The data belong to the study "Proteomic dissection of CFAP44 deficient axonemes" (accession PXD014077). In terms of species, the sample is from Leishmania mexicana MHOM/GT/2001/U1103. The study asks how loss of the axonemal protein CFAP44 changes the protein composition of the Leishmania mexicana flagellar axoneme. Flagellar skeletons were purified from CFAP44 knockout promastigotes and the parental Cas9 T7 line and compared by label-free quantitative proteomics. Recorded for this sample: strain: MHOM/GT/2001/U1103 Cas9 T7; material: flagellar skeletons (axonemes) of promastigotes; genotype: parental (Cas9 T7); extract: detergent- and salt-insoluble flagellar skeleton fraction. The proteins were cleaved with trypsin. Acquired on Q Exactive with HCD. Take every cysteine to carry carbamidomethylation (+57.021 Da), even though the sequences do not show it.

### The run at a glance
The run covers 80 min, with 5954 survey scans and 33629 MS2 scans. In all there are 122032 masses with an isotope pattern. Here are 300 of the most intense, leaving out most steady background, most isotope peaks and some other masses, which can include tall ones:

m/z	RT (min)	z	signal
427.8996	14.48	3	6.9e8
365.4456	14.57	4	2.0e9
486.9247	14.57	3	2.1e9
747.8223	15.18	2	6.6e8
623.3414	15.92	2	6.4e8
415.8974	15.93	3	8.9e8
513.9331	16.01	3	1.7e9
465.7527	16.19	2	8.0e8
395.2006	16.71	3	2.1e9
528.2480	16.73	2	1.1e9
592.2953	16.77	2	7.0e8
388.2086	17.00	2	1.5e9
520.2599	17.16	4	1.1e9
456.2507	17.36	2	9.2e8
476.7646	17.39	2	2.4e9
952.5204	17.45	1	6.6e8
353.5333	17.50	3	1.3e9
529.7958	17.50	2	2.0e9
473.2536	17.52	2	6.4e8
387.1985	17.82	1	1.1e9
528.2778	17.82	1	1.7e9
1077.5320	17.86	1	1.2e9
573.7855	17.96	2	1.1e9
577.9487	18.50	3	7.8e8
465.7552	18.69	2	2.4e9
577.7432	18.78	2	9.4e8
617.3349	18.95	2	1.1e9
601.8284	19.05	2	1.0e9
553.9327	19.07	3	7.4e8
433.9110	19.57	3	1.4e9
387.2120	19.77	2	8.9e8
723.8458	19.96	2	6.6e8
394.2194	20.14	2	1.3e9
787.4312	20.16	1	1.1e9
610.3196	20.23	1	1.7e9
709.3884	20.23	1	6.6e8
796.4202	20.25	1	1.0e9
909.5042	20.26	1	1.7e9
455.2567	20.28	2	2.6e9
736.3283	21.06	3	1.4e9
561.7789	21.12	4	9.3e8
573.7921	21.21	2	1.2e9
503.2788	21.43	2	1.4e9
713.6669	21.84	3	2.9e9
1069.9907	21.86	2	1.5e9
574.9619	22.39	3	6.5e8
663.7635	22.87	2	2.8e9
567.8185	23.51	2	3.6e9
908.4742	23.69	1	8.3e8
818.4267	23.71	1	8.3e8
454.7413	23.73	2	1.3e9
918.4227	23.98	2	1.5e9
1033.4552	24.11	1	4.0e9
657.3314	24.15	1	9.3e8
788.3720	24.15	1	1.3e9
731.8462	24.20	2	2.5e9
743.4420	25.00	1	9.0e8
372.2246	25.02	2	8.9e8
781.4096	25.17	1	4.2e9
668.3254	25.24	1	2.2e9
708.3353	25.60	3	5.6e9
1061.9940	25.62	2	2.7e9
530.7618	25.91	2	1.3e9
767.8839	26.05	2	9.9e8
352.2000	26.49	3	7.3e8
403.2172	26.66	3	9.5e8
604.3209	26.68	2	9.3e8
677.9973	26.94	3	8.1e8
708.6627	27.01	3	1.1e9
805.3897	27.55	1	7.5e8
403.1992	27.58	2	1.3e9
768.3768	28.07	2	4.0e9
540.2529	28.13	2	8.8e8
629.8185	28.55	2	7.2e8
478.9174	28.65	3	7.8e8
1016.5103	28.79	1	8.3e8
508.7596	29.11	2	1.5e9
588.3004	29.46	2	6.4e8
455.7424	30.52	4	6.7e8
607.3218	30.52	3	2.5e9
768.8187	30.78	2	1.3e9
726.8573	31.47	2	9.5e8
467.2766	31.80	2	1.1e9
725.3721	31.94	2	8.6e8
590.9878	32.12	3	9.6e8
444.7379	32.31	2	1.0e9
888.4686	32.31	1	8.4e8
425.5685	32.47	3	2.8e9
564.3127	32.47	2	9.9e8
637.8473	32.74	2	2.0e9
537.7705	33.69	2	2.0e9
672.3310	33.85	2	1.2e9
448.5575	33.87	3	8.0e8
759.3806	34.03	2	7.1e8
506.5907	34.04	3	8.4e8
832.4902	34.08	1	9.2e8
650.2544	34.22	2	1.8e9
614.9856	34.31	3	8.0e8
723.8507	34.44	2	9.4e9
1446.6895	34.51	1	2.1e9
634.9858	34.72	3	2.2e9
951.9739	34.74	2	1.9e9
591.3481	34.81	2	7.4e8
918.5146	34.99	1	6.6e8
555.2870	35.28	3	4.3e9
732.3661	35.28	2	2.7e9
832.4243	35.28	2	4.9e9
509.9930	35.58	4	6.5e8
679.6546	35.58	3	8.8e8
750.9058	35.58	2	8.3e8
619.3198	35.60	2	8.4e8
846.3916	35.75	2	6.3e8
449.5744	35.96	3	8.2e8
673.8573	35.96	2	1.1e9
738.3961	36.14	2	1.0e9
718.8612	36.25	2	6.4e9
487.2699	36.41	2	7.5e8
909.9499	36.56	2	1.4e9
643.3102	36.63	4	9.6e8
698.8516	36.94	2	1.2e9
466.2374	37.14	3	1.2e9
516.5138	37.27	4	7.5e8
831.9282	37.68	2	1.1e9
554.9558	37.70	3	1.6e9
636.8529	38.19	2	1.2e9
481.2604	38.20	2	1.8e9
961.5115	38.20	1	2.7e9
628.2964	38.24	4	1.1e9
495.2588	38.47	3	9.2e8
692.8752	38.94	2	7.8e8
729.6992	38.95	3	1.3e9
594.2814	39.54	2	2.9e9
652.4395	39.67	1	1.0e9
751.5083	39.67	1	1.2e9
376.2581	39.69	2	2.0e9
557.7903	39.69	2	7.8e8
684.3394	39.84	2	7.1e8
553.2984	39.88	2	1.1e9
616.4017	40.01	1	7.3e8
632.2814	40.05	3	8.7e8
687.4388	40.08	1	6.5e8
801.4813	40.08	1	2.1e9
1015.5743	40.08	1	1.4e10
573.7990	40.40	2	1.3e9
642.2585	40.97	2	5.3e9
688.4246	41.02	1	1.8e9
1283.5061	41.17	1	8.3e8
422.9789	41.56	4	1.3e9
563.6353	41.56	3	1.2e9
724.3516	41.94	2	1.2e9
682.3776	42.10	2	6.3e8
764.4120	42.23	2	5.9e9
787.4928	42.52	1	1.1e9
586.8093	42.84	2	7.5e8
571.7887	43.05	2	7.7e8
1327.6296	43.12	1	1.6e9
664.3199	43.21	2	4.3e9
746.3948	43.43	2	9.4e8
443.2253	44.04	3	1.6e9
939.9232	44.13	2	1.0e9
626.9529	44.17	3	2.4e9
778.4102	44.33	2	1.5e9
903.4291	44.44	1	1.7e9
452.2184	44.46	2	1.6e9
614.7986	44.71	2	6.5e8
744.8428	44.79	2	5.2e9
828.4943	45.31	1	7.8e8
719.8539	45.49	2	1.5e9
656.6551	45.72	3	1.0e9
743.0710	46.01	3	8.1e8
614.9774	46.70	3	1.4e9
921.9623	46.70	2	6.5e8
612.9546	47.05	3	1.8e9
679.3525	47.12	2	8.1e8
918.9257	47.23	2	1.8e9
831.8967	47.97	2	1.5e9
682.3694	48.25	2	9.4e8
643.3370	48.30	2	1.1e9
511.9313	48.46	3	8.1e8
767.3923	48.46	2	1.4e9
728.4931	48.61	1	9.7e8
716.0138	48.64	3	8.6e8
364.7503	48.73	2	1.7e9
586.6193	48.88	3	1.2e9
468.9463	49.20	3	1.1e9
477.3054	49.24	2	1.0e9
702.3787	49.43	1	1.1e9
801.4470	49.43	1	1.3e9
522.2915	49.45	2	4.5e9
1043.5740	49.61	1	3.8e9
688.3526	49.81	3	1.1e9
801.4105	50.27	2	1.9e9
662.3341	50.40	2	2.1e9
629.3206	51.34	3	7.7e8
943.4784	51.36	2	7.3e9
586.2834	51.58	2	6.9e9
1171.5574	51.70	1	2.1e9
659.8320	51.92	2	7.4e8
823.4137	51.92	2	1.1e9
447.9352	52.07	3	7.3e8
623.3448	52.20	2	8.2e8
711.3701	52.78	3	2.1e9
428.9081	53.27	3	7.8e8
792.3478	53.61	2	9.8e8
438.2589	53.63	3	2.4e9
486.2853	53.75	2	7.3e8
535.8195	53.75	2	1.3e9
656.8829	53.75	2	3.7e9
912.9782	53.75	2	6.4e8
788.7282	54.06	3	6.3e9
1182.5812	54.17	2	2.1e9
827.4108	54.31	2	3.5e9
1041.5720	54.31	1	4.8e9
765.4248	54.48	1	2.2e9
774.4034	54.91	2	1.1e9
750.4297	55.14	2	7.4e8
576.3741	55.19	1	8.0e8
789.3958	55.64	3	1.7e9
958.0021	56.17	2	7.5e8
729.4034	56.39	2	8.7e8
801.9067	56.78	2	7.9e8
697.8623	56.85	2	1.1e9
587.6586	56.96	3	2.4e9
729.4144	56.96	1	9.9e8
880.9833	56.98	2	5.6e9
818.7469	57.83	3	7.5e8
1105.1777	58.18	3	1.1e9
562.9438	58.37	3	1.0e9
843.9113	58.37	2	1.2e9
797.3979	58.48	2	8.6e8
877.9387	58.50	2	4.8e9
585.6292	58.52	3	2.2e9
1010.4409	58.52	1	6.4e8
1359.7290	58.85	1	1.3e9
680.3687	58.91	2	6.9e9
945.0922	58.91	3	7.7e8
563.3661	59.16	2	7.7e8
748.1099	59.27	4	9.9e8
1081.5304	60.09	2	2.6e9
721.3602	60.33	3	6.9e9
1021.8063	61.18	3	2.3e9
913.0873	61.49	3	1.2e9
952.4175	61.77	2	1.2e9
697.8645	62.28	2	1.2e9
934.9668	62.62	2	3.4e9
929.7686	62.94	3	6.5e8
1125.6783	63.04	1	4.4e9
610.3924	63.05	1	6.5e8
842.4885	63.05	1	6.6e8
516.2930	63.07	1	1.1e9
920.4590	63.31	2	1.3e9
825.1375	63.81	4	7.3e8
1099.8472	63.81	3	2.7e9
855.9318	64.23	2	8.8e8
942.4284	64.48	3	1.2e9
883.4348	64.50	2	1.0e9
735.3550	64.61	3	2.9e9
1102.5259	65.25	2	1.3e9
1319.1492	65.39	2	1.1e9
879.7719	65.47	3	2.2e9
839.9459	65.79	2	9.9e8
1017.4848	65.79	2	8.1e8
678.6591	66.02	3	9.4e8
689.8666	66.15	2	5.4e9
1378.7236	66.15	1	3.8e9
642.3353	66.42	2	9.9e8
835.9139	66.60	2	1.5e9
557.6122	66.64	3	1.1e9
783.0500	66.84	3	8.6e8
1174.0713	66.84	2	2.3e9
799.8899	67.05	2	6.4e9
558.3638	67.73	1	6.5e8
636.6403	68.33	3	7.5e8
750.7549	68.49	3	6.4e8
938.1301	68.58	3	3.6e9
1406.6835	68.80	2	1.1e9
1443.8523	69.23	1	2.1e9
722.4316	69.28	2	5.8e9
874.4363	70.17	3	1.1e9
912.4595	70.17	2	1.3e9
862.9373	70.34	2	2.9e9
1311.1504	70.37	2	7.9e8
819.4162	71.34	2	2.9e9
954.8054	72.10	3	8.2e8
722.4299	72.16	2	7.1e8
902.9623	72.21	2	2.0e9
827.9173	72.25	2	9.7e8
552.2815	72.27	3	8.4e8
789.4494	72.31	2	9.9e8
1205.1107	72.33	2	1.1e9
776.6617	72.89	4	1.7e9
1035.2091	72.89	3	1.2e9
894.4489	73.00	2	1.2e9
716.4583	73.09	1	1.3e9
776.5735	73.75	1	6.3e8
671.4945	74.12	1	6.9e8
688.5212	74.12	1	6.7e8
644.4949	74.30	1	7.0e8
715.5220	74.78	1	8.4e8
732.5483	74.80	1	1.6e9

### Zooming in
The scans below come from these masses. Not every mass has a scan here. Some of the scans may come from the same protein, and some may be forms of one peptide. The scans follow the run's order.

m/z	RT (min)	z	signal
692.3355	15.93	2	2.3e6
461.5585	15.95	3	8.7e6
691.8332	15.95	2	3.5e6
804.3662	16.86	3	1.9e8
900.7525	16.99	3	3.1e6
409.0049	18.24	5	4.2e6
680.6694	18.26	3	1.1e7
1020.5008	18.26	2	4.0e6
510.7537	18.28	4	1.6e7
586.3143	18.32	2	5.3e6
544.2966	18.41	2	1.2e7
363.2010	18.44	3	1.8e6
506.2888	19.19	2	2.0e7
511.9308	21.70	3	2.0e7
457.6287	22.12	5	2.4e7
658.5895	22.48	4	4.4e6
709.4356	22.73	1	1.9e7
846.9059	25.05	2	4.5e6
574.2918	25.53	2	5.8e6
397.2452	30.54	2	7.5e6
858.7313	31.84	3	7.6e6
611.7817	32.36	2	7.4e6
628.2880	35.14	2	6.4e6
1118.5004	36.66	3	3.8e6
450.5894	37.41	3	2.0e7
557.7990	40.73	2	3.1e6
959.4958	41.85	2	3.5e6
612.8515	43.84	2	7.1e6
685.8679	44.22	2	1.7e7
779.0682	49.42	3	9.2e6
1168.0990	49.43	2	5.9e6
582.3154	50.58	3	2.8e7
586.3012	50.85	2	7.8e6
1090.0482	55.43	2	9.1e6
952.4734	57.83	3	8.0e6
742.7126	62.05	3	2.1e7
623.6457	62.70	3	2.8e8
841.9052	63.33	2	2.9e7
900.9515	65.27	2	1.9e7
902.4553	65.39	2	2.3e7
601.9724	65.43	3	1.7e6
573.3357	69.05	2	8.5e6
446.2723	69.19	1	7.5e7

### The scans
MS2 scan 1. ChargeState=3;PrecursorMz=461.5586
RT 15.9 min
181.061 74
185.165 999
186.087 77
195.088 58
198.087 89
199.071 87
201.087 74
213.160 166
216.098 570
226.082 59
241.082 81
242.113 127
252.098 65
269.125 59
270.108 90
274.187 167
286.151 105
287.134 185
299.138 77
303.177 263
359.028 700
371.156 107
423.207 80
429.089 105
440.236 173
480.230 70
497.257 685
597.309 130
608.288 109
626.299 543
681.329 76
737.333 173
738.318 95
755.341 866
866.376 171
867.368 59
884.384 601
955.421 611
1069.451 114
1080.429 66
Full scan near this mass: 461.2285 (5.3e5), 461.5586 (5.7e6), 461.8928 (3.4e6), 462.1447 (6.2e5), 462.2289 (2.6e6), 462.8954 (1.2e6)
Marked peaks: 303.18 = y2 | 440.24 = y3 | 497.26 = y4 | 626.30 = y5 | 755.34 = y6 | 884.38 = y7 | 955.42 = y8 | 213.16 = b2 | 286.15 = y2-NH3 | 423.21 = y3-NH3 | 480.23 = y4-NH3 | 608.29 = y5-H2O | 737.33 = y6-H2O | 738.32 = y6-NH3 | 866.38 = y7-H2O | 185.17 = a2 | 186.09 = internal NA | 195.09 = internal GH | 198.09 = internal TN-H2O | 201.09 = internal AE | 216.10 = internal TN | 269.13 = internal TNA-H2O | 287.13 = internal TNA
Possible sequences: {"LVTNAEEEGHQR": "very strong"}

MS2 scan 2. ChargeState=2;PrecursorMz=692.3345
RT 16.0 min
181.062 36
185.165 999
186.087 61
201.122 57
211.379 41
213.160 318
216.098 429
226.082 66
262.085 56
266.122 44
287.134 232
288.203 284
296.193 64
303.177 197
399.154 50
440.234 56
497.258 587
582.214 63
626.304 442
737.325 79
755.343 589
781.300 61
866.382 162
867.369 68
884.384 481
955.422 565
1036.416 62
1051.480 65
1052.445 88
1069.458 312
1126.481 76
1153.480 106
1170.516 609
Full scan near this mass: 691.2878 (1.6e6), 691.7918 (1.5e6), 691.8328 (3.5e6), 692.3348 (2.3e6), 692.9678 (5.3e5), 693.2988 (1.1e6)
Marked peaks: 303.18 = y2 | 440.23 = y3 | 497.26 = y4 | 626.30 = y5 | 755.34 = y6 | 884.38 = y7 | 955.42 = y8 | 1069.46 = y9 | 1170.52 = y10 | 213.16 = b2 | 737.33 = y6-H2O | 866.38 = y7-H2O | 867.37 = y7-NH3 | 1052.45 = y9-NH3 | 1153.48 = y10-NH3 | 296.19 = b3-H2O | 185.17 = a2 | 186.09 = internal NA | 201.12 = internal VT | 216.10 = internal TN | 266.12 = internal HQ | 287.13 = internal TNA
Possible sequences: {"LVTNAEEEGHQR as its M+1 isotope": "very strong"}

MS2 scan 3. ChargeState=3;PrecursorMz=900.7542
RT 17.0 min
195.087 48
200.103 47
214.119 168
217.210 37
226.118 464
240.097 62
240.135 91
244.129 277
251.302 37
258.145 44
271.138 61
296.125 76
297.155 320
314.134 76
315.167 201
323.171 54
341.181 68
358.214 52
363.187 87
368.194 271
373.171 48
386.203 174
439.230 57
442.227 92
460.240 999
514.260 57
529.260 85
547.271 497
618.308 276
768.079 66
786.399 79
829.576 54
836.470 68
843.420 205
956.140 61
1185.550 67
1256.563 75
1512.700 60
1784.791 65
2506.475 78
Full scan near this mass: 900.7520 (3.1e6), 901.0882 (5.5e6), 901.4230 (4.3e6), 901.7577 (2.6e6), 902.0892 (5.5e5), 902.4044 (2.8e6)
Marked peaks: 363.19 = y3 | 460.24 = y4 | 547.27 = y5 | 618.31 = y6 | 786.40 = y8 | 843.42 = y9 | 214.12 = b3 | 315.17 = b4 | 386.20 = b5 | 258.15 = y2-H2O | 442.23 = y4-H2O | 529.26 = y5-H2O | 297.16 = b4-H2O | 368.19 = b5-H2O | 439.23 = b6-H2O | 200.10 = internal AQ | 226.12 = internal GPA | 240.14 = internal PAA | 244.13 = internal AAT | 271.14 = internal AAQ | 296.13 = internal PSE-H2O | 314.13 = internal PSE
Possible sequences: {"AAATAAQQQEGQRGSDEASGPAASPSEK": "strong"}

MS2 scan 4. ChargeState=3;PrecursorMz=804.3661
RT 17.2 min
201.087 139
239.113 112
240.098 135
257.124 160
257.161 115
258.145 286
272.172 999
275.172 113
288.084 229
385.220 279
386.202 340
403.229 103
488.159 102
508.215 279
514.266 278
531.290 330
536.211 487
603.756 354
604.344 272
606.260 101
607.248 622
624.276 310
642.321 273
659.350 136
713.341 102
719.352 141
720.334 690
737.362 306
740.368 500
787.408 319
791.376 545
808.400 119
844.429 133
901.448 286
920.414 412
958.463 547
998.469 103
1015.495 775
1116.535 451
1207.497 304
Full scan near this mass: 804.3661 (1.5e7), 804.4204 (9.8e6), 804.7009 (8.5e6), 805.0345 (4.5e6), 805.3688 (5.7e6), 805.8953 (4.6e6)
Marked peaks: 275.17 = y2 | 403.23 = y3 | 531.29 = y4 | 659.35 = y5 | 787.41 = y6 | 844.43 = y7 | 901.45 = y8 | 958.46 = y9 | 1015.50 = y10 | 1116.54 = y11 | 998.47 = y20++ | 624.28 = b6 | 737.36 = b7 | 808.40 = b8 | 257.16 = y2-H2O | 258.15 = y2-NH3 | 385.22 = y3-H2O | 386.20 = y3-NH3 | 514.27 = y4-NH3 | 642.32 = y5-NH3 | 536.21 = b5-NH3 | 606.26 = b6-H2O | 607.25 = b6-NH3 | 719.35 = b7-H2O | 720.33 = b7-NH3 | 791.38 = b8-NH3 | 920.41 = b9-NH3 | 1207.50 = b12-NH3 | 603.76 = b12-H2O++ | 201.09 = internal AE | 257.12 = internal QQ | 288.08 = internal GDD
Possible sequences: {"QAESHALAEGDDATGGGGQQQQQK": "very strong"}

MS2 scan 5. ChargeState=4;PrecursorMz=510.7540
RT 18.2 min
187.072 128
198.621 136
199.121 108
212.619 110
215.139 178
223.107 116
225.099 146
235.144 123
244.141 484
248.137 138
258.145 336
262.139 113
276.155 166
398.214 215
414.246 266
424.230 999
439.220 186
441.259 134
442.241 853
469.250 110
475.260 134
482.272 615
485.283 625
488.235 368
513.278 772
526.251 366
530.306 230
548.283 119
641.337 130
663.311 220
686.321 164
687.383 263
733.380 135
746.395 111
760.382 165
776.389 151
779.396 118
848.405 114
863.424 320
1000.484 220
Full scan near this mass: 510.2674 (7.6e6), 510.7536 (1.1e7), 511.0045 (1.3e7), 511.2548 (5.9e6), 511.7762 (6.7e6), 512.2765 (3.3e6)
Marked peaks: 276.16 = y2 | 439.22 = y3 | 526.25 = y4 | 663.31 = y5 | 776.39 = y6 | 863.42 = y7 | 1000.48 = y8 | 244.14 = b2 | 442.24 = b4 | 513.28 = b5 | 641.34 = b6 | 258.15 = y2-H2O | 424.23 = b4-H2O | 212.62 = b4-H2O++ | 248.14 = b5-H2O++ | 414.25 = a4 | 485.28 = a5 | 187.07 = internal GE | 225.10 = internal HS
Possible sequences: {"RSPTAQGEGGVHSLHSYEK": "very strong"}

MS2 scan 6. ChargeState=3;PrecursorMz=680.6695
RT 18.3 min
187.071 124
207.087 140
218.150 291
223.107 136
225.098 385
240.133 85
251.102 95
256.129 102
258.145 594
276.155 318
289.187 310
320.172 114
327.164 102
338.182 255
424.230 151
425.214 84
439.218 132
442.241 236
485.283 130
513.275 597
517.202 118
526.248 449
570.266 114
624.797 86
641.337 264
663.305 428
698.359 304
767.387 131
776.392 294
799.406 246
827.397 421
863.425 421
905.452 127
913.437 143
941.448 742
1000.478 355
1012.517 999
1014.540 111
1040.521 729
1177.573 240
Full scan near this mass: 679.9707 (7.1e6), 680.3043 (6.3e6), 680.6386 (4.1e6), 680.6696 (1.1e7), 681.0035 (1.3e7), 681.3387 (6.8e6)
The same neutral mass as scan 5, in a different charge state and at about the same time. Recurring here: scan 5's b6, y2, y3, y4, y5, y6, y7 and y8.
Marked peaks: 276.16 = y2 | 439.22 = y3 | 526.25 = y4 | 663.31 = y5 | 776.39 = y6 | 863.43 = y7 | 1000.48 = y8 | 442.24 = b4 | 513.28 = b5 | 641.34 = b6 | 698.36 = b7 | 827.40 = b8 | 941.45 = b10 | 1040.52 = b11 | 1177.57 = b12 | 258.15 = y2-H2O | 424.23 = b4-H2O | 425.21 = b4-NH3 | 485.28 = a5 | 799.41 = a8 | 1012.52 = a11 | 187.07 = internal GE | 207.09 = internal HS-H2O | 223.11 = internal SY-CO | 225.10 = internal HS | 251.10 = internal SY | 320.17 = internal HSL-H2O | 338.18 = internal HSL | 517.20 = internal HSYE
Possible sequences: {"RSPTAQGEGGVHSLHSYEK": "very strong"}

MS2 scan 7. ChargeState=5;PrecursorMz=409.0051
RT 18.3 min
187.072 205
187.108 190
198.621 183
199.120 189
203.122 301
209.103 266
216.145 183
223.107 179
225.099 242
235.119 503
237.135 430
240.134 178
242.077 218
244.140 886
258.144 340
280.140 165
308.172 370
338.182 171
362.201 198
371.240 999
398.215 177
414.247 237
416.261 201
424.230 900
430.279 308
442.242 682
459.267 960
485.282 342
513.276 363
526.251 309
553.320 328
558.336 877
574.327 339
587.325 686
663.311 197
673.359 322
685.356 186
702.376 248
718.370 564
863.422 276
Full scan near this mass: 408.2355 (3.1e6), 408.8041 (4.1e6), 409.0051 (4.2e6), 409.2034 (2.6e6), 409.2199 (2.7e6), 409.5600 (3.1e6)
Marked peaks: 526.25 = y4 | 663.31 = y5 | 863.42 = y7 | 244.14 = b2 | 442.24 = b4 | 513.28 = b5 | 258.14 = y2-H2O | 424.23 = b4-H2O | 216.15 = a2 | 414.25 = a4 | 485.28 = a5 | 338.18 = internal HSL
Possible sequences: {"RSPTAQGEGGVHSLHSYEK as its M+1 isotope": "strong"}

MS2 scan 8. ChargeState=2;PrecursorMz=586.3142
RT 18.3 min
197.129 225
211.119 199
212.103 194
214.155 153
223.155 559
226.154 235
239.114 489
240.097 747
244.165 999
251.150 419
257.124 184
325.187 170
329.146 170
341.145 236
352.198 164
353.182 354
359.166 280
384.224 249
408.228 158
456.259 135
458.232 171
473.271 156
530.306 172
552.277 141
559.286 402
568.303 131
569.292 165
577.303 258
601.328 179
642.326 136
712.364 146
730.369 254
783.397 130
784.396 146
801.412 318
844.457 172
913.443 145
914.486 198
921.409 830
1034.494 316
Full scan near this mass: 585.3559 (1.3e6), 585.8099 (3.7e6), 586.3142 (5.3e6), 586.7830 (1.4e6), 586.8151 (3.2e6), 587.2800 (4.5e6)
Marked peaks: 244.17 = y2 | 473.27 = y5 | 601.33 = y6 | 730.37 = y7 | 801.41 = y8 | 914.49 = y9 | 257.12 = b2 | 226.15 = y2-H2O | 384.22 = y4-H2O | 712.36 = y7-H2O | 783.40 = y8-H2O | 239.11 = b2-H2O | 240.10 = b2-NH3 | 352.20 = b3-H2O | 353.18 = b3-NH3 | 552.28 = b5-H2O | 577.30 = parent-NH3++ | 329.15 = internal AEQ | 784.40 = y8-H2O isotope
Possible sequences: {"QQLAEQAGTPK as its M+1 isotope": "very strong"}

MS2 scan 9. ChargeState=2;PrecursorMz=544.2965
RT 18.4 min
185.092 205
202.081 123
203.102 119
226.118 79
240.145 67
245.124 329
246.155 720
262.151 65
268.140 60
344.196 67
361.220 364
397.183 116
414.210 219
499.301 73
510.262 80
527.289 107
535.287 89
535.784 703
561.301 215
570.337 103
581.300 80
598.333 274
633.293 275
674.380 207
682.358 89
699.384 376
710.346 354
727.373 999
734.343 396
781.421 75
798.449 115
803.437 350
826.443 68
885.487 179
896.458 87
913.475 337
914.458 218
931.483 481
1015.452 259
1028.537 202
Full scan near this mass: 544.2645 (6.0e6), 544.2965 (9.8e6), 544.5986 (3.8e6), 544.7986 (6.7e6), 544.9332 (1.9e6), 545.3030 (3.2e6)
Marked peaks: 262.15 = y2 | 361.22 = y3 | 561.30 = y5 | 674.38 = y6 | 803.44 = y7 | 931.48 = y8 | 414.21 = b3 | 527.29 = b4 | 598.33 = b5 | 727.37 = b6 | 826.44 = b7 | 913.48 = b8 | 245.12 = y2-NH3 | 344.20 = y3-NH3 | 914.46 = y8-NH3 | 268.14 = b2-NH3 | 397.18 = b3-NH3 | 510.26 = b4-NH3 | 581.30 = b5-NH3 | 710.35 = b6-NH3 | 896.46 = b8-NH3 | 499.30 = a4 | 570.34 = a5 | 798.45 = a7 | 535.29 = parent-H2O++ | 535.78 = parent-NH3++
Possible sequences: {"RQELAEVSR": "very strong"}

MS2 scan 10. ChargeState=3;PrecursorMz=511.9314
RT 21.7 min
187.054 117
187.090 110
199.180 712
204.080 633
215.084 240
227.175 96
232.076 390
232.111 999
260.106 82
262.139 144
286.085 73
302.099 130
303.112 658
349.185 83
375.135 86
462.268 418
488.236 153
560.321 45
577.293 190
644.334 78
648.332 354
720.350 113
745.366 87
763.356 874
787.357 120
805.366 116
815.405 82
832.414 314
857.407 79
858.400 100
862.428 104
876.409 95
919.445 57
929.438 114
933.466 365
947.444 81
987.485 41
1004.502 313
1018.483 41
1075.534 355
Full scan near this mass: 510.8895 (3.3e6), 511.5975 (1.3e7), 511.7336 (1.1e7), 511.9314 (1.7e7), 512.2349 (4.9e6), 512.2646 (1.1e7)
Marked peaks: 262.14 = y2 | 488.24 = y4 | 644.33 = y5 | 832.41 = y7 | 933.47 = y8 | 1004.50 = y9 | 1075.53 = y10 | 227.18 = b2 | 187.09 = y3-H2O++ | 987.49 = y9-NH3 | 199.18 = a2 | 303.11 = internal CAA
Possible sequences: {"LICAAATSTRPEDK as its M+1 isotope": "very strong"}

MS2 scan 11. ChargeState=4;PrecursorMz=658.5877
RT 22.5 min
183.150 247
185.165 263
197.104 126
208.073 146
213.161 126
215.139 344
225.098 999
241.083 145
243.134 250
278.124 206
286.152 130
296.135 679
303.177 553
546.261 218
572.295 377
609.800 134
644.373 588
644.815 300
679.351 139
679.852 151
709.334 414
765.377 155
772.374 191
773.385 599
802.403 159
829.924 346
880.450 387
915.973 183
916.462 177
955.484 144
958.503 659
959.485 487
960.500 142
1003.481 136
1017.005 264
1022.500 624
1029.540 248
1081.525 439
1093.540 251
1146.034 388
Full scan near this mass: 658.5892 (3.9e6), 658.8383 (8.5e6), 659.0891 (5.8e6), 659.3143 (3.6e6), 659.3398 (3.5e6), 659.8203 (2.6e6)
Marked peaks: no assignments
Possible sequences: unidentified

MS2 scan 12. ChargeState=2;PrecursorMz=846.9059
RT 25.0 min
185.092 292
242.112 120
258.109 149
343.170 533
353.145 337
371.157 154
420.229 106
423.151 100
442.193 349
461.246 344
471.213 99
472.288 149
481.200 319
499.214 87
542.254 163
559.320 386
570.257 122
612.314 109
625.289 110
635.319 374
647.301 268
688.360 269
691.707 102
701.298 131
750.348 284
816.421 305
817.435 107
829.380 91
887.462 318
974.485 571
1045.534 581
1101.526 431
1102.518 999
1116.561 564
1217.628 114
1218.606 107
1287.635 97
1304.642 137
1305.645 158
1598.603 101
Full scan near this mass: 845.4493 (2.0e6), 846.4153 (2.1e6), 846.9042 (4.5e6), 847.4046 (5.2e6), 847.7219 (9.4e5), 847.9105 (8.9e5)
Marked peaks: 472.29 = y4 | 559.32 = y5 | 688.36 = y6 | 816.42 = y7 | 887.46 = y8 | 974.49 = y9 | 1045.53 = y10 | 1116.56 = y11 | 1217.63 = y12 | 1304.64 = y13 | 1287.64 = y13-NH3 | 371.16 = b4-H2O | 701.30 = b8-H2O | 442.19 = internal QESP | 1305.65 = y13 isotope
Possible sequences: {"EGTTSTAASAQESPLSR": "very strong"}

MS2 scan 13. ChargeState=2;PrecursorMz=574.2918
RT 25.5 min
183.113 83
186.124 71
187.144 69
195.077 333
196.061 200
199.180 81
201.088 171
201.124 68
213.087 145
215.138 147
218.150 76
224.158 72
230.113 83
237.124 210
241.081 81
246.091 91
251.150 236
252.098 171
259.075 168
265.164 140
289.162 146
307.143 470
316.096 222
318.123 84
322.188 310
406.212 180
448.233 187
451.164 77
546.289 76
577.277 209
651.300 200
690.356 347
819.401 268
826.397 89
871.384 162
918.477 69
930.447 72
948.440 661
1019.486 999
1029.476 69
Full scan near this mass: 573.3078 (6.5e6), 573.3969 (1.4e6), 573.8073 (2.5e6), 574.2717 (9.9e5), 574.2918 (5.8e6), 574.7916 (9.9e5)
Marked peaks: 448.23 = y3 | 577.28 = y4 | 690.36 = y5 | 819.40 = y6 | 948.44 = y7 | 1019.49 = y8 | 318.12 = y2-NH3 | 930.45 = y7-H2O | 183.11 = b2-NH3
Possible sequences: {"KAEELELCR": "very strong"}

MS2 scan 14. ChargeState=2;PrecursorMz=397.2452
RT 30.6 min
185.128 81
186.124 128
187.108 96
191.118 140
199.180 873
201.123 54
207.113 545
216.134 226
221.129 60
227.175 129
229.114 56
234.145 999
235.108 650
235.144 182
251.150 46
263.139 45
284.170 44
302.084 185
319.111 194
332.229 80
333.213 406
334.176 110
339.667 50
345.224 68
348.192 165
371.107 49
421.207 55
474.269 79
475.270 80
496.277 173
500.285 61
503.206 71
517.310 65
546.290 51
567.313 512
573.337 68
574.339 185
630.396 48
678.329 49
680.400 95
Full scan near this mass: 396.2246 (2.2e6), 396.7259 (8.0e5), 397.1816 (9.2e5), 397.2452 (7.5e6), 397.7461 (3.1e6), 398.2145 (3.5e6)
Marked peaks: 234.15 = y2 | 333.21 = y3 | 496.28 = y4 | 567.31 = y5 | 680.40 = y6 | 227.18 = b2 | 216.13 = y2-H2O | 199.18 = a2 | 185.13 = internal IA | 187.11 = internal VS | 207.11 = internal AY-CO | 235.11 = internal AY | 235.14 = internal YV-CO | 263.14 = internal YV | 334.18 = internal AYV | 348.19 = internal IAY | 421.21 = internal AYVS
Possible sequences: {"LIAYVSK": "very strong"}
Apparently also in the isolation window: AFVEVAR (2+), giving 345.22 = y3 | 474.27 = y4 | 546.29 = b5 | 573.34 = y5

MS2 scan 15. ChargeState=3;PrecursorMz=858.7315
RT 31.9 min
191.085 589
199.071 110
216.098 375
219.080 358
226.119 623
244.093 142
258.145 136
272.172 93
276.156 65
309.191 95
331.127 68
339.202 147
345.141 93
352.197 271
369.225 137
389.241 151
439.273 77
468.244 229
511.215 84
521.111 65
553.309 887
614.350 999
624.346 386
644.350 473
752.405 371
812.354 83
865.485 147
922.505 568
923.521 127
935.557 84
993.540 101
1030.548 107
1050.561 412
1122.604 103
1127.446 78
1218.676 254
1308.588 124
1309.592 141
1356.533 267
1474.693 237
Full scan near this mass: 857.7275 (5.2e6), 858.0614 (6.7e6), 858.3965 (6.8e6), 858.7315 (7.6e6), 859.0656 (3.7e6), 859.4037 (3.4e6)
Marked peaks: 272.17 = y2 | 369.23 = y3 | 553.31 = y5 | 624.35 = y6 | 752.41 = y7 | 865.49 = y8 | 922.51 = y9 | 993.54 = y10 | 1050.56 = y11 | 1218.68 = y13 | 1356.53 = b13 | 352.20 = y3-NH3 | 226.12 = internal PAG
Possible sequences: {"GTSQNEEAHDTDAPAGAGLQAPSPPR": "strong"}

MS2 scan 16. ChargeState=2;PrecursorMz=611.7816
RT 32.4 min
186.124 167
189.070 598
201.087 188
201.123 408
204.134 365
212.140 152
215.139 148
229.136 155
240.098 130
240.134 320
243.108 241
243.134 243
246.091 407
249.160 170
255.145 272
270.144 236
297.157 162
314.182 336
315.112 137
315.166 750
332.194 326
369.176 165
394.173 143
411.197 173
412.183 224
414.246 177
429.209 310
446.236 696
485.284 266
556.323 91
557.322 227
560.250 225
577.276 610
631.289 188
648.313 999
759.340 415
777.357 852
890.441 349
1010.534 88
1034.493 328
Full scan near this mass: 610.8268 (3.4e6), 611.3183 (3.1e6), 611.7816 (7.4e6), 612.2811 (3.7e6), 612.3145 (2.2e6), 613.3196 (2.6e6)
Marked peaks: 204.13 = y2 | 332.19 = y3 | 446.24 = y4 | 577.28 = y5 | 648.31 = y6 | 777.36 = y7 | 890.44 = y8 | 1034.49 = y10 | 189.07 = b2 | 246.09 = b3 | 186.12 = y2-H2O | 314.18 = y3-H2O | 315.17 = y3-NH3 | 429.21 = y4-NH3 | 560.25 = y5-NH3 | 631.29 = y6-NH3 | 759.34 = y7-H2O | 315.11 = b4-H2O | 201.09 = internal EA | 201.12 = internal SL | 215.14 = internal LE-CO | 243.11 = internal NQ | 243.13 = internal LE
Possible sequences: {"GMGSLEAMNQGK": "very strong"}

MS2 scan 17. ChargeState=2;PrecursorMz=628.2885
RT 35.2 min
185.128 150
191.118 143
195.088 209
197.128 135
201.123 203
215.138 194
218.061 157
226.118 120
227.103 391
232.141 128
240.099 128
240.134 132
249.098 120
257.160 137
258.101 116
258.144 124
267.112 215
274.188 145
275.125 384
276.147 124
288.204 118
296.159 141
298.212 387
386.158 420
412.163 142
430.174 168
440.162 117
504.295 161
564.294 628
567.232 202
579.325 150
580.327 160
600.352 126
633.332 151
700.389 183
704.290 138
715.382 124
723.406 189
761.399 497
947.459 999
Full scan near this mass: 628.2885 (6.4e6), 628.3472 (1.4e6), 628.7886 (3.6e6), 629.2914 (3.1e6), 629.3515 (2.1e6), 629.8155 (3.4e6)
Marked peaks: 274.19 = y2 | 504.30 = y4 | 633.33 = y5 | 761.40 = y6 | 947.46 = y8 | 257.16 = y2-NH3
Possible sequences: {"FCGEQEMVVR as its M+1 isotope": "very strong"}

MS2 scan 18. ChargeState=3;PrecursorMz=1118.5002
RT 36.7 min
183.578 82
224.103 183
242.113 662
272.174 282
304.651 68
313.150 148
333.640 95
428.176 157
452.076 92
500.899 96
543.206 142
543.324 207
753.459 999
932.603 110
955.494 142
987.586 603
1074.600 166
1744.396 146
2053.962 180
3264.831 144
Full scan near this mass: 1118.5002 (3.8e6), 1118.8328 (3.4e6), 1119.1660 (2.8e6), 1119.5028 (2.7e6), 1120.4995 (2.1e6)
Marked peaks: 272.17 = y2 | 543.32 = y5 | 753.46 = y7 | 987.59 = y9 | 1074.60 = y10 | 2053.96 = y20 | 242.11 = b3-H2O | 313.15 = b4-H2O | 428.18 = internal PGASD | 543.21 = internal PGASDD
Possible sequences: {"ASTAPGASDDEVAQGGEEDCGTSSSPHPIGTLPR": "weak"}

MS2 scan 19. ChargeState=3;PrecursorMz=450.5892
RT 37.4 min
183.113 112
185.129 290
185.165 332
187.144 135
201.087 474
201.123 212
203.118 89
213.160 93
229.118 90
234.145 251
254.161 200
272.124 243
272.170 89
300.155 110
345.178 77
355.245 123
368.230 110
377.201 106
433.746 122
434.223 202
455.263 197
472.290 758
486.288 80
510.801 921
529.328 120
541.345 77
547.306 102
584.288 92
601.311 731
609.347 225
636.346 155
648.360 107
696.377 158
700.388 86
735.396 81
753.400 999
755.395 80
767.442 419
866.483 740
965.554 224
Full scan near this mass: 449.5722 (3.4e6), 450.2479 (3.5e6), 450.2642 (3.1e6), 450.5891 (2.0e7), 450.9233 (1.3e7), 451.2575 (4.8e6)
Marked peaks: 472.29 = y4 | 609.35 = y5 | 696.38 = y6 | 753.40 = y7 | 377.20 = y7++ | 866.48 = y8 | 433.75 = y8++ | 965.55 = y9 | 185.13 = b2 | 455.26 = y4-NH3 | 735.40 = y7-H2O | 272.12 = internal AAE | 300.16 = internal AEV
Possible sequences: {"IAAEVLGSHPSLR": "very strong"}

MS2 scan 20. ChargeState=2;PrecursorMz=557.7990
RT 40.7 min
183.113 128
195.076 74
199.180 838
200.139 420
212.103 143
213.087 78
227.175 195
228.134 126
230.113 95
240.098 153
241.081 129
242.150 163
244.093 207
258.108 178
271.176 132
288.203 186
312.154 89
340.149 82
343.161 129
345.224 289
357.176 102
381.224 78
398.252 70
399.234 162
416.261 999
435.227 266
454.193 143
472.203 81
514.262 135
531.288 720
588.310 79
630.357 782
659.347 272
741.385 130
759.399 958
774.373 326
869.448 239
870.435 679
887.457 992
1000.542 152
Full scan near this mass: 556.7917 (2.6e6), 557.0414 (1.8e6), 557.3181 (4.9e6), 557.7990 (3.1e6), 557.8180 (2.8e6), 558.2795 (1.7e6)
Marked peaks: 288.20 = y2 | 345.22 = y3 | 531.29 = y5 | 588.31 = y6 | 659.35 = y7 | 774.37 = y8 | 887.46 = y9 | 1000.54 = y10 | 228.13 = b2 | 271.18 = y2-NH3 | 514.26 = y5-NH3 | 869.45 = y9-H2O | 870.44 = y9-NH3 | 435.23 = y9-H2O++ | 200.14 = a2 | 199.18 = internal LI-CO | 227.18 = internal LI | 244.09 = internal DAG | 357.18 = internal IDAG
Possible sequences: {"NLIDAGADGIR": "strong", "NLIDAGDAGIR": "very weak"}

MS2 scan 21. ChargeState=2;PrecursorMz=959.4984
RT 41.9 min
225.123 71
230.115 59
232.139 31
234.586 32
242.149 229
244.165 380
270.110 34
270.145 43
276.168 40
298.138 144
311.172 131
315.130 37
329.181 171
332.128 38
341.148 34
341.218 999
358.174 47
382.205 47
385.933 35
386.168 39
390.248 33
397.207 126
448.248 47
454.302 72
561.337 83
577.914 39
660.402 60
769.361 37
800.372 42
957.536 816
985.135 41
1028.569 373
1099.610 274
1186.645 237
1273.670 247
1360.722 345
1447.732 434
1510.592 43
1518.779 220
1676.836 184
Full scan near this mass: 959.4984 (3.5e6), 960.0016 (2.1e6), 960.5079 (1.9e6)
Marked peaks: 276.17 = y2 | 448.25 = y4 | 561.34 = y5 | 660.40 = y6 | 957.54 = y9 | 1028.57 = y10 | 1099.61 = y11 | 1186.65 = y12 | 1273.67 = y13 | 1360.72 = y14 | 1447.73 = y15 | 1518.78 = y16 | 1676.84 = y18 | 242.15 = b2 | 329.18 = b3 | 225.12 = b2-NH3 | 311.17 = b3-H2O | 382.21 = b4-H2O | 230.12 = internal SAA | 298.14 = internal PAE | 358.17 = internal QSAA | 397.21 = internal PAEV
Possible sequences: {"LQSAASSSSAAPAEVLATTR": "very strong"}

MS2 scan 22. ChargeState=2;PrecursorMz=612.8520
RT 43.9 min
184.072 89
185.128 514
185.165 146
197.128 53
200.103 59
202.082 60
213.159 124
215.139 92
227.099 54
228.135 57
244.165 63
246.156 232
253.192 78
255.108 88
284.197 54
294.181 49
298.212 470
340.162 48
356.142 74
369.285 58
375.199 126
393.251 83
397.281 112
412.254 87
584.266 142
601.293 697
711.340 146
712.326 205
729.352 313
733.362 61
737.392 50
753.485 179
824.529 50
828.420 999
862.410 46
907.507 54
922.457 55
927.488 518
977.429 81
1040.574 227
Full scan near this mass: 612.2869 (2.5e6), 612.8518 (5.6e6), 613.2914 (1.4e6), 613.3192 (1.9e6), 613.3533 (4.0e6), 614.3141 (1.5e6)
Marked peaks: 246.16 = y2 | 375.20 = y3 | 601.29 = y5 | 729.35 = y6 | 828.42 = y7 | 927.49 = y8 | 1040.57 = y9 | 185.13 = b2 | 298.21 = b3 | 397.28 = b4 | 584.27 = y5-NH3 | 711.34 = y6-H2O | 712.33 = y6-NH3 | 369.29 = a4 | 185.17 = internal LV-CO | 213.16 = internal LV | 228.14 = internal VQ | 356.14 = internal PEE
Possible sequences: {"ALLVVQPEEAR": "very strong"}

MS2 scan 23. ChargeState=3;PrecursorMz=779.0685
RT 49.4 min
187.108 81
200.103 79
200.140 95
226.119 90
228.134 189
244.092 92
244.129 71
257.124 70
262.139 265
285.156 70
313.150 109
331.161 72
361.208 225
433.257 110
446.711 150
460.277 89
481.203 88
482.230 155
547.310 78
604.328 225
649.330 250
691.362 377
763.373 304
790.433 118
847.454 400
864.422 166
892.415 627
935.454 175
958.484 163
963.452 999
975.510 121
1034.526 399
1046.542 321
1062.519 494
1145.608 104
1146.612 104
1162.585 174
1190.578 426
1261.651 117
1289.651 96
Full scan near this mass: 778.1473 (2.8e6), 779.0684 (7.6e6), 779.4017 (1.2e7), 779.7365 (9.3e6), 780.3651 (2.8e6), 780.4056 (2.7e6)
Marked peaks: 262.14 = y2 | 361.21 = y3 | 460.28 = y4 | 547.31 = y5 | 604.33 = y6 | 691.36 = y7 | 790.43 = y8 | 847.45 = y9 | 975.51 = y10 | 1046.54 = y11 | 1145.61 = y12 | 433.26 = b3 | 649.33 = b5 | 763.37 = b6 | 892.42 = b7 | 446.71 = b7++ | 963.45 = b8 | 482.23 = b8++ | 1062.52 = b9 | 1190.58 = b10 | 1289.65 = b11 | 244.13 = y2-H2O | 958.48 = y10-NH3 | 864.42 = a7 | 935.45 = a8 | 1034.53 = a9 | 1162.59 = a10 | 1261.65 = a11 | 187.11 = internal VS | 200.10 = internal AQ | 200.14 = internal VQ-CO | 228.13 = internal VQ | 244.09 = internal EN | 257.12 = internal AQG | 285.16 = internal QGV | 331.16 = internal VSGS | 1146.61 = y12 isotope
Possible sequences: {"RYLSENEAVQVAQGVSGSVVDK": "very strong"}

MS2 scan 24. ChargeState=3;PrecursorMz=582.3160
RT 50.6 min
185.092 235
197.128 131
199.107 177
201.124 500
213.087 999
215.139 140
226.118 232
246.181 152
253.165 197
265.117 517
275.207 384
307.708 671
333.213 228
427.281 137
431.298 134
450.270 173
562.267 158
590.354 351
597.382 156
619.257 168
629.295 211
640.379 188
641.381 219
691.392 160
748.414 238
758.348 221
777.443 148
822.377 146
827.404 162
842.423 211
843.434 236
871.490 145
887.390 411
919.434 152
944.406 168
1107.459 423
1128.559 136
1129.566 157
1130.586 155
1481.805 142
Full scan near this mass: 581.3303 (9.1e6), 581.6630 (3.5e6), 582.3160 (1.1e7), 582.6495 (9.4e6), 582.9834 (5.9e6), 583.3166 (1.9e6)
Marked peaks: no assignments
Possible sequences: unassigned

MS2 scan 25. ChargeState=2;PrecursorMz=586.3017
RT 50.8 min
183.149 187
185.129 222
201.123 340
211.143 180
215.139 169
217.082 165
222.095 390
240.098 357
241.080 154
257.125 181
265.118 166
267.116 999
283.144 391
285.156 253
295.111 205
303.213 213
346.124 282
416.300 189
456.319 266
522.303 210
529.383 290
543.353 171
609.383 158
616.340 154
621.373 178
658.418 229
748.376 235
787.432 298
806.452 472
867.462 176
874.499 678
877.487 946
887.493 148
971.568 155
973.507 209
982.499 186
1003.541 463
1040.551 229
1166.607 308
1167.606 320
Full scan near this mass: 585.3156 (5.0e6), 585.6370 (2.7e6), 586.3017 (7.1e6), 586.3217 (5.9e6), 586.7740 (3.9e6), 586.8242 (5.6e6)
Marked peaks: 522.30 = y4 | 621.37 = y5 | 806.45 = y7 | 877.49 = y8 | 1040.55 = y9 | 295.11 = b2 | 267.12 = a2 | 257.13 = internal AGQ | 285.16 = internal GQV
Possible sequences: {"MYAGQVLFSR": "very strong"}

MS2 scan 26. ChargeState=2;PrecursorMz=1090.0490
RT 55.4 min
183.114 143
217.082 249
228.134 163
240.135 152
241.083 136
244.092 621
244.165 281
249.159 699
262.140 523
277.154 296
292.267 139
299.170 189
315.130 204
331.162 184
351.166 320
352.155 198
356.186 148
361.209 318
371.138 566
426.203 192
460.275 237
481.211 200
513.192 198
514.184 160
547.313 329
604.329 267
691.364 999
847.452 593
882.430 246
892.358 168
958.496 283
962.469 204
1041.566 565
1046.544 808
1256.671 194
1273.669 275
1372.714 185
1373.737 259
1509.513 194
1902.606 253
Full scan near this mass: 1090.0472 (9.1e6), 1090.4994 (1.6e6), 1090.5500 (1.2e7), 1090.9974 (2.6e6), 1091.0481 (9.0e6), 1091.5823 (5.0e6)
Relative to scan 23, this peptide measures about 156.10 Da lighter. The peaks in common include scan 23's y2, y3, y4, y5, y6, y7, y9 and y11. Shifted by that mass: that scan's b3 to 277.15 (b2 here).
Marked peaks: 262.14 = y2 | 361.21 = y3 | 460.28 = y4 | 547.31 = y5 | 604.33 = y6 | 691.36 = y7 | 847.45 = y9 | 1046.54 = y11 | 1273.67 = y13 | 277.15 = b2 | 958.50 = y10-NH3 | 249.16 = a2 | 217.08 = internal SE | 228.13 = internal VQ | 244.09 = internal EN | 299.17 = internal AVQ | 315.13 = internal NEA | 331.16 = internal VSGS
Possible sequences: {"YLSENEAVQVAQGVSGSVVDK": "very strong"}

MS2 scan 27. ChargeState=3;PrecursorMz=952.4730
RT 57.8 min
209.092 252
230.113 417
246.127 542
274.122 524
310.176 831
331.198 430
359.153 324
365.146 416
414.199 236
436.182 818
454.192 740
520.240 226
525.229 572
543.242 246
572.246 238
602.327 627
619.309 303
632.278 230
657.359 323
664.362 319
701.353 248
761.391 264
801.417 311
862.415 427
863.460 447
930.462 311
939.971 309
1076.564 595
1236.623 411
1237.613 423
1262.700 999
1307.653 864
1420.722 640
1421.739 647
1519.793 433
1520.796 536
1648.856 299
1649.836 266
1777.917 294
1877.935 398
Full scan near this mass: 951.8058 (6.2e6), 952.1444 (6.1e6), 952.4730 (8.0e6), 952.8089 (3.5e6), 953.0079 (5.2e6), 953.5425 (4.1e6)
Marked peaks: 310.18 = y2 | 863.46 = y8 | 1076.56 = y10 | 1236.62 = y11 | 1307.65 = y12 | 1420.72 = y13 | 1519.79 = y14 | 1648.86 = y15 | 1877.94 = y17 | 930.46 = y17-H2O++ | 572.25 = b7-H2O | 230.11 = internal GTA | 359.15 = internal TQE | 1520.80 = y14 isotope
Possible sequences: {"IGMGSGSICITQEVLACGRPQGTAVYK as its M+2 isotope": "moderate", "IGMGSGSICITQ(deam)EVLACGRPQGTAVYK as its M+1 isotope": "very weak"}

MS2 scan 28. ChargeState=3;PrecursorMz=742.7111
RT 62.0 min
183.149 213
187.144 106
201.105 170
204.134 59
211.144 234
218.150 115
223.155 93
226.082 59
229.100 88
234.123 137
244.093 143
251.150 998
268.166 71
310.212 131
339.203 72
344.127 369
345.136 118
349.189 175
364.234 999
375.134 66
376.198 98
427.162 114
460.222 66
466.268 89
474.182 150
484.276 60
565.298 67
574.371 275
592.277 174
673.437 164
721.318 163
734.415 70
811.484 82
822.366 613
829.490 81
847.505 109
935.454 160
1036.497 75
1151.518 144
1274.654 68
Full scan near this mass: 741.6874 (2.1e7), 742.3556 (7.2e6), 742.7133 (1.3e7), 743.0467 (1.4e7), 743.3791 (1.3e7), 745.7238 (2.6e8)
Marked peaks: 218.15 = y2 | 349.19 = y3 | 592.28 = y5 | 721.32 = y6 | 822.37 = y7 | 935.45 = y8 | 1036.50 = y9 | 1151.52 = y10 | 251.15 = b2 | 364.23 = b3 | 574.37 = b5 | 673.44 = b6 | 847.51 = b8 | 460.22 = y4-H2O | 829.49 = b8-H2O | 223.16 = a2 | 183.15 = internal IP-CO | 201.11 = internal PM-CO | 211.14 = internal IP | 226.08 = internal EN-H2O | 229.10 = internal PM | 244.09 = internal EN | 310.21 = internal PIV | 344.13 = internal PMD | 375.13 = internal NEM | 474.18 = internal TENE | 484.28 = internal PIVSS
Possible sequences: {"LHIPIVSSPMDTITENEMAK": "very strong"}

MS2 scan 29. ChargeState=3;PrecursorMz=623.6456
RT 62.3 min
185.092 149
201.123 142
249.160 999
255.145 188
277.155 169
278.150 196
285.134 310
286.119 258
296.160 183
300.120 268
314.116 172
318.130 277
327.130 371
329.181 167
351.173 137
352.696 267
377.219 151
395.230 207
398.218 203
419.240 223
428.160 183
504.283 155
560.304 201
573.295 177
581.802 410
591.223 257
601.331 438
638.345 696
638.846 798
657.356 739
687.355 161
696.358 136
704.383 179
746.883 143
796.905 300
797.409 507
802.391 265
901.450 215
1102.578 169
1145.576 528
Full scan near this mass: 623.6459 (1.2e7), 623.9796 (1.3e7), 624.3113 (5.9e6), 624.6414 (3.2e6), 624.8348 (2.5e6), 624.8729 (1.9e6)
Marked peaks: no assignments
Possible sequences: {"LEDPLVPGMQPVSEAMR": "very weak"}

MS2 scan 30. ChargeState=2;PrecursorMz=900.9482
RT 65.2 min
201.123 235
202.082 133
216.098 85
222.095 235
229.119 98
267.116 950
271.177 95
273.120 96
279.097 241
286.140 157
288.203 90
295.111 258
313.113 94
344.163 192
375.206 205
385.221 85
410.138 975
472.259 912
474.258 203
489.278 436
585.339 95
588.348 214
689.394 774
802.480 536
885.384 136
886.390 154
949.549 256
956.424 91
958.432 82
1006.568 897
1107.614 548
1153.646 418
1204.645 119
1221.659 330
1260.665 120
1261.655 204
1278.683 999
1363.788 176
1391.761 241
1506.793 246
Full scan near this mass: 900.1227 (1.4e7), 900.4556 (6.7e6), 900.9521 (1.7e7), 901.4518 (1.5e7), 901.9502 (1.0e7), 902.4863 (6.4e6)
Marked peaks: 288.20 = y2 | 489.28 = y4 | 588.35 = y5 | 689.39 = y6 | 802.48 = y7 | 949.55 = y8 | 1006.57 = y9 | 1107.61 = y10 | 1221.66 = y11 | 1278.68 = y12 | 1391.76 = y13 | 1506.79 = y14 | 295.11 = b2 | 410.14 = b3 | 271.18 = y2-NH3 | 385.22 = y3-NH3 | 1260.67 = y12-H2O | 1261.66 = y12-NH3 | 267.12 = a2 | 201.12 = internal TV | 202.08 = internal SN | 216.10 = internal NT | 229.12 = internal DL | 273.12 = internal GNT | 279.10 = internal YD | 286.14 = internal DLG
Possible sequences: {"MYDLGNTGFITVSNLR": "very strong"}
Apparently also in the isolation window: ERPANAMDALGAASNQLLSGSAVPPMK (3+), giving 375.21 = y3 | 472.26 = y4 | 885.38 = b8 | 956.42 = b9

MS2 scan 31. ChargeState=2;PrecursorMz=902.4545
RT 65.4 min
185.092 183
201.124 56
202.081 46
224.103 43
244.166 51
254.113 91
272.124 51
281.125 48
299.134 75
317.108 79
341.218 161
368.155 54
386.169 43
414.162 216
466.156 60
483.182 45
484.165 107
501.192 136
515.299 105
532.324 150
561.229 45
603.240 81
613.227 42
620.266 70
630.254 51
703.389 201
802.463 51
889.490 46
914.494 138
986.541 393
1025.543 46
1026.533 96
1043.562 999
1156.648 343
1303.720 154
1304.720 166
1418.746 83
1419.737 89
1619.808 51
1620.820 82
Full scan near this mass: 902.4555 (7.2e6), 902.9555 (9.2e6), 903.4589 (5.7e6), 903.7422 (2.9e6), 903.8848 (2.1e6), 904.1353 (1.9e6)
Marked peaks: 532.32 = y4 | 703.39 = y6 | 802.46 = y7 | 889.49 = y8 | 986.54 = y9 | 1043.56 = y10 | 1156.65 = y11 | 1303.72 = y12 | 1418.75 = y13 | 1619.81 = y15 | 185.09 = b2 | 272.12 = b3 | 386.17 = b4 | 501.19 = b5 | 515.30 = y4-NH3 | 1025.54 = y10-H2O | 1026.53 = y10-NH3 | 254.11 = b3-H2O | 368.16 = b4-H2O | 483.18 = b5-H2O | 484.17 = b5-NH3 | 630.25 = b6-H2O | 202.08 = internal SN | 281.13 = internal PSN-H2O | 299.13 = internal PSN | 317.11 = internal SND | 414.16 = internal PSND | 561.23 = internal PSNDF | 1304.72 = y12 isotope | 1620.82 = y15 isotope
Possible sequences: {"SPSNDFLGPSVGNPLFR": "very strong"}

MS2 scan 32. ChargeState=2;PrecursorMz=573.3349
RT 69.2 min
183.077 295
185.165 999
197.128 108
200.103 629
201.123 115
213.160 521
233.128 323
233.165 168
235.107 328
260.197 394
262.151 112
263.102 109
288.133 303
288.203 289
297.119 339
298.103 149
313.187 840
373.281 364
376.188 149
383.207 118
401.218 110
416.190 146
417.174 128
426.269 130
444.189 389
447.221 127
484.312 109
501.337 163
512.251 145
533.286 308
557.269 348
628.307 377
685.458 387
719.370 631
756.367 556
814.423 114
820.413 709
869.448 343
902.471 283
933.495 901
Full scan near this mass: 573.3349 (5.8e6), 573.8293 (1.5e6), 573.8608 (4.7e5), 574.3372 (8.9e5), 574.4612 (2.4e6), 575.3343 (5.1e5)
Marked peaks: 533.29 = y4 | 719.37 = y5 | 820.41 = y6 | 933.50 = y7 | 213.16 = b2 | 185.17 = a2 | 383.21 = internal LTW-H2O | 401.22 = internal LTW
Possible sequences: {"LVLTWMLNR": "moderate"}

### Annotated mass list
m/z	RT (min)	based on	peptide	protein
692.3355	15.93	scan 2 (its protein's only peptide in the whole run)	LVTNAEEEGHQR as its M+1 isotope	NADAR domain-containing protein (E9AKP1) (rests on one peptide)
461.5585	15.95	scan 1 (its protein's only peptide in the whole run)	LVTNAEEEGHQR	NADAR domain-containing protein (E9AKP1) (rests on one peptide)
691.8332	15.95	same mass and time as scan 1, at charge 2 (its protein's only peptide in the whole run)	LVTNAEEEGHQR	NADAR domain-containing protein (E9AKP1) (rests on one peptide)
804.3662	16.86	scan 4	QAESHALAEGDDATGGGGQQQQQK	E3 ubiquitin-protein ligase (E9AMS5)
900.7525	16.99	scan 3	AAATAAQQQEGQRGSDEASGPAASPSEK	E3 ubiquitin-protein ligase (E9AMS5)
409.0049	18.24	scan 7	RSPTAQGEGGVHSLHSYEK as its M+1 isotope	Inosine-5'-monophosphate dehydrogenase (E9ASA9)
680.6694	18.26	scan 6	RSPTAQGEGGVHSLHSYEK	Inosine-5'-monophosphate dehydrogenase (E9ASA9)
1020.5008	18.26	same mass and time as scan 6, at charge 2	RSPTAQGEGGVHSLHSYEK	Inosine-5'-monophosphate dehydrogenase (E9ASA9)
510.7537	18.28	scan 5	RSPTAQGEGGVHSLHSYEK	Inosine-5'-monophosphate dehydrogenase (E9ASA9)
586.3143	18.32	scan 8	QQLAEQAGTPK as its M+1 isotope	E3 ubiquitin-protein ligase (E9AMS5)
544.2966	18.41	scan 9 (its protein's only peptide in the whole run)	RQELAEVSR	Uncharacterized protein (E9B0P2) (rests on one peptide)
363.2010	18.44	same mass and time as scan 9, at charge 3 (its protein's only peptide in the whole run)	RQELAEVSR	Uncharacterized protein (E9B0P2) (rests on one peptide)
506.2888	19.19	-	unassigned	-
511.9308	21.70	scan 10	LICAAATSTRPEDK as its M+1 isotope	Inosine-5'-monophosphate dehydrogenase (E9ASA9)
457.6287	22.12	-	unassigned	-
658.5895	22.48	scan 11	unassigned	-
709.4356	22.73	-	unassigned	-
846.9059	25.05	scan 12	EGTTSTAASAQESPLSR	E3 ubiquitin-protein ligase (E9AMS5)
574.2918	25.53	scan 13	KAEELELCR	Uncharacterized protein (E9ANA0)
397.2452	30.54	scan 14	LIAYVSK	Inosine-5'-monophosphate dehydrogenase (E9ASA9)
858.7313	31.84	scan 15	GTSQNEEAHDTDAPAGAGLQAPSPPR	E3 ubiquitin-protein ligase (E9AMS5)
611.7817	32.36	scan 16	GMGSLEAMNQGK	Inosine-5'-monophosphate dehydrogenase (E9ASA9)
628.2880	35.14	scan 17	FCGEQEMVVR as its M+1 isotope	E3 ubiquitin-protein ligase (E9AMS5)
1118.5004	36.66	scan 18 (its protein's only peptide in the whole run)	ASTAPGASDDEVAQGGEEDCGTSSSPHPIGTLPR (uncertain)	Uncharacterized protein (E9AX15), if the peptide is right (rests on one peptide)
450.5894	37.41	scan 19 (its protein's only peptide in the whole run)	IAAEVLGSHPSLR	Leucine-rich repeat protein (E9B0E0) (rests on one peptide)
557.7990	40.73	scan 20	NLIDAGADGIR	Inosine-5'-monophosphate dehydrogenase (E9ASA9)
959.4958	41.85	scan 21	LQSAASSSSAAPAEVLATTR	E3 ubiquitin-protein ligase (E9AMS5)
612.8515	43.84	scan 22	ALLVVQPEEAR	Uncharacterized protein (E9ANA0)
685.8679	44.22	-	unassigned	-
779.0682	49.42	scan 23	RYLSENEAVQVAQGVSGSVVDK	Inosine-5'-monophosphate dehydrogenase (E9ASA9)
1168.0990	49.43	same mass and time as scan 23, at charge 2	RYLSENEAVQVAQGVSGSVVDK	Inosine-5'-monophosphate dehydrogenase (E9ASA9)
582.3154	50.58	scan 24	unassigned	-
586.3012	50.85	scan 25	MYAGQVLFSR	Inosine-5'-monophosphate dehydrogenase (E9ASA9)
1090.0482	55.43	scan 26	YLSENEAVQVAQGVSGSVVDK	Inosine-5'-monophosphate dehydrogenase (E9ASA9)
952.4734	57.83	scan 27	IGMGSGSICITQEVLACGRPQGTAVYK as its M+2 isotope (uncertain)	Inosine-5'-monophosphate dehydrogenase (E9ASA9)
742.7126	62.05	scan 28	LHIPIVSSPMDTITENEMAK	Inosine-5'-monophosphate dehydrogenase (E9ASA9)
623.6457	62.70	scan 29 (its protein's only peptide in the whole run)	LEDPLVPGMQPVSEAMR (only a guess)	DUF4460 domain-containing protein (E9AYG8), if the peptide is right (rests on one peptide)
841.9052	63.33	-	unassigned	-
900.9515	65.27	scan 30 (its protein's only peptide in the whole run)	MYDLGNTGFITVSNLR	Calmodulin (E9ATE9) (rests on one peptide)
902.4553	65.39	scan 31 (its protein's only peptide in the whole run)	SPSNDFLGPSVGNPLFR	Protein RER1 (E9AVP0) (rests on one peptide)
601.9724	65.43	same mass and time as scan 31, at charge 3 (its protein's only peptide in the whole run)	SPSNDFLGPSVGNPLFR	Protein RER1 (E9AVP0) (rests on one peptide)
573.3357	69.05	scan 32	LVLTWMLNR (uncertain)	E3 ubiquitin-protein ligase (E9AMS5), if the peptide is right
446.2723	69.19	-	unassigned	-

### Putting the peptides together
- Scans 3, 4, 8, 12, 15, 17 and 21: 7 peptides of E3 ubiquitin-protein ligase (LMXM_09_0740, E9AMS5). These scans cover residues 161-170, 751-761, 830-855, 914-933, 1267-1290, 1355-1371 and 1601-1628 of its 2242 residues. Scan 32 may belong here too.
- Scans 5, 6, 7, 10, 14, 16, 20, 23, 25, 26, 27 and 28: 10 peptides of Inosine-5'-monophosphate dehydrogenase (LMXM_19_1560, E9ASA9). These scans cover residues 59-78, 240-253, 308-345, 409-420, 425-446, 452-458 and 479-507 of its 514 residues.
- Scans 13 and 22: 2 peptides of Uncharacterized protein (LMXM_10_0900, E9ANA0). These scans cover residues 144-154 and 1188-1196 of its 1564 residues.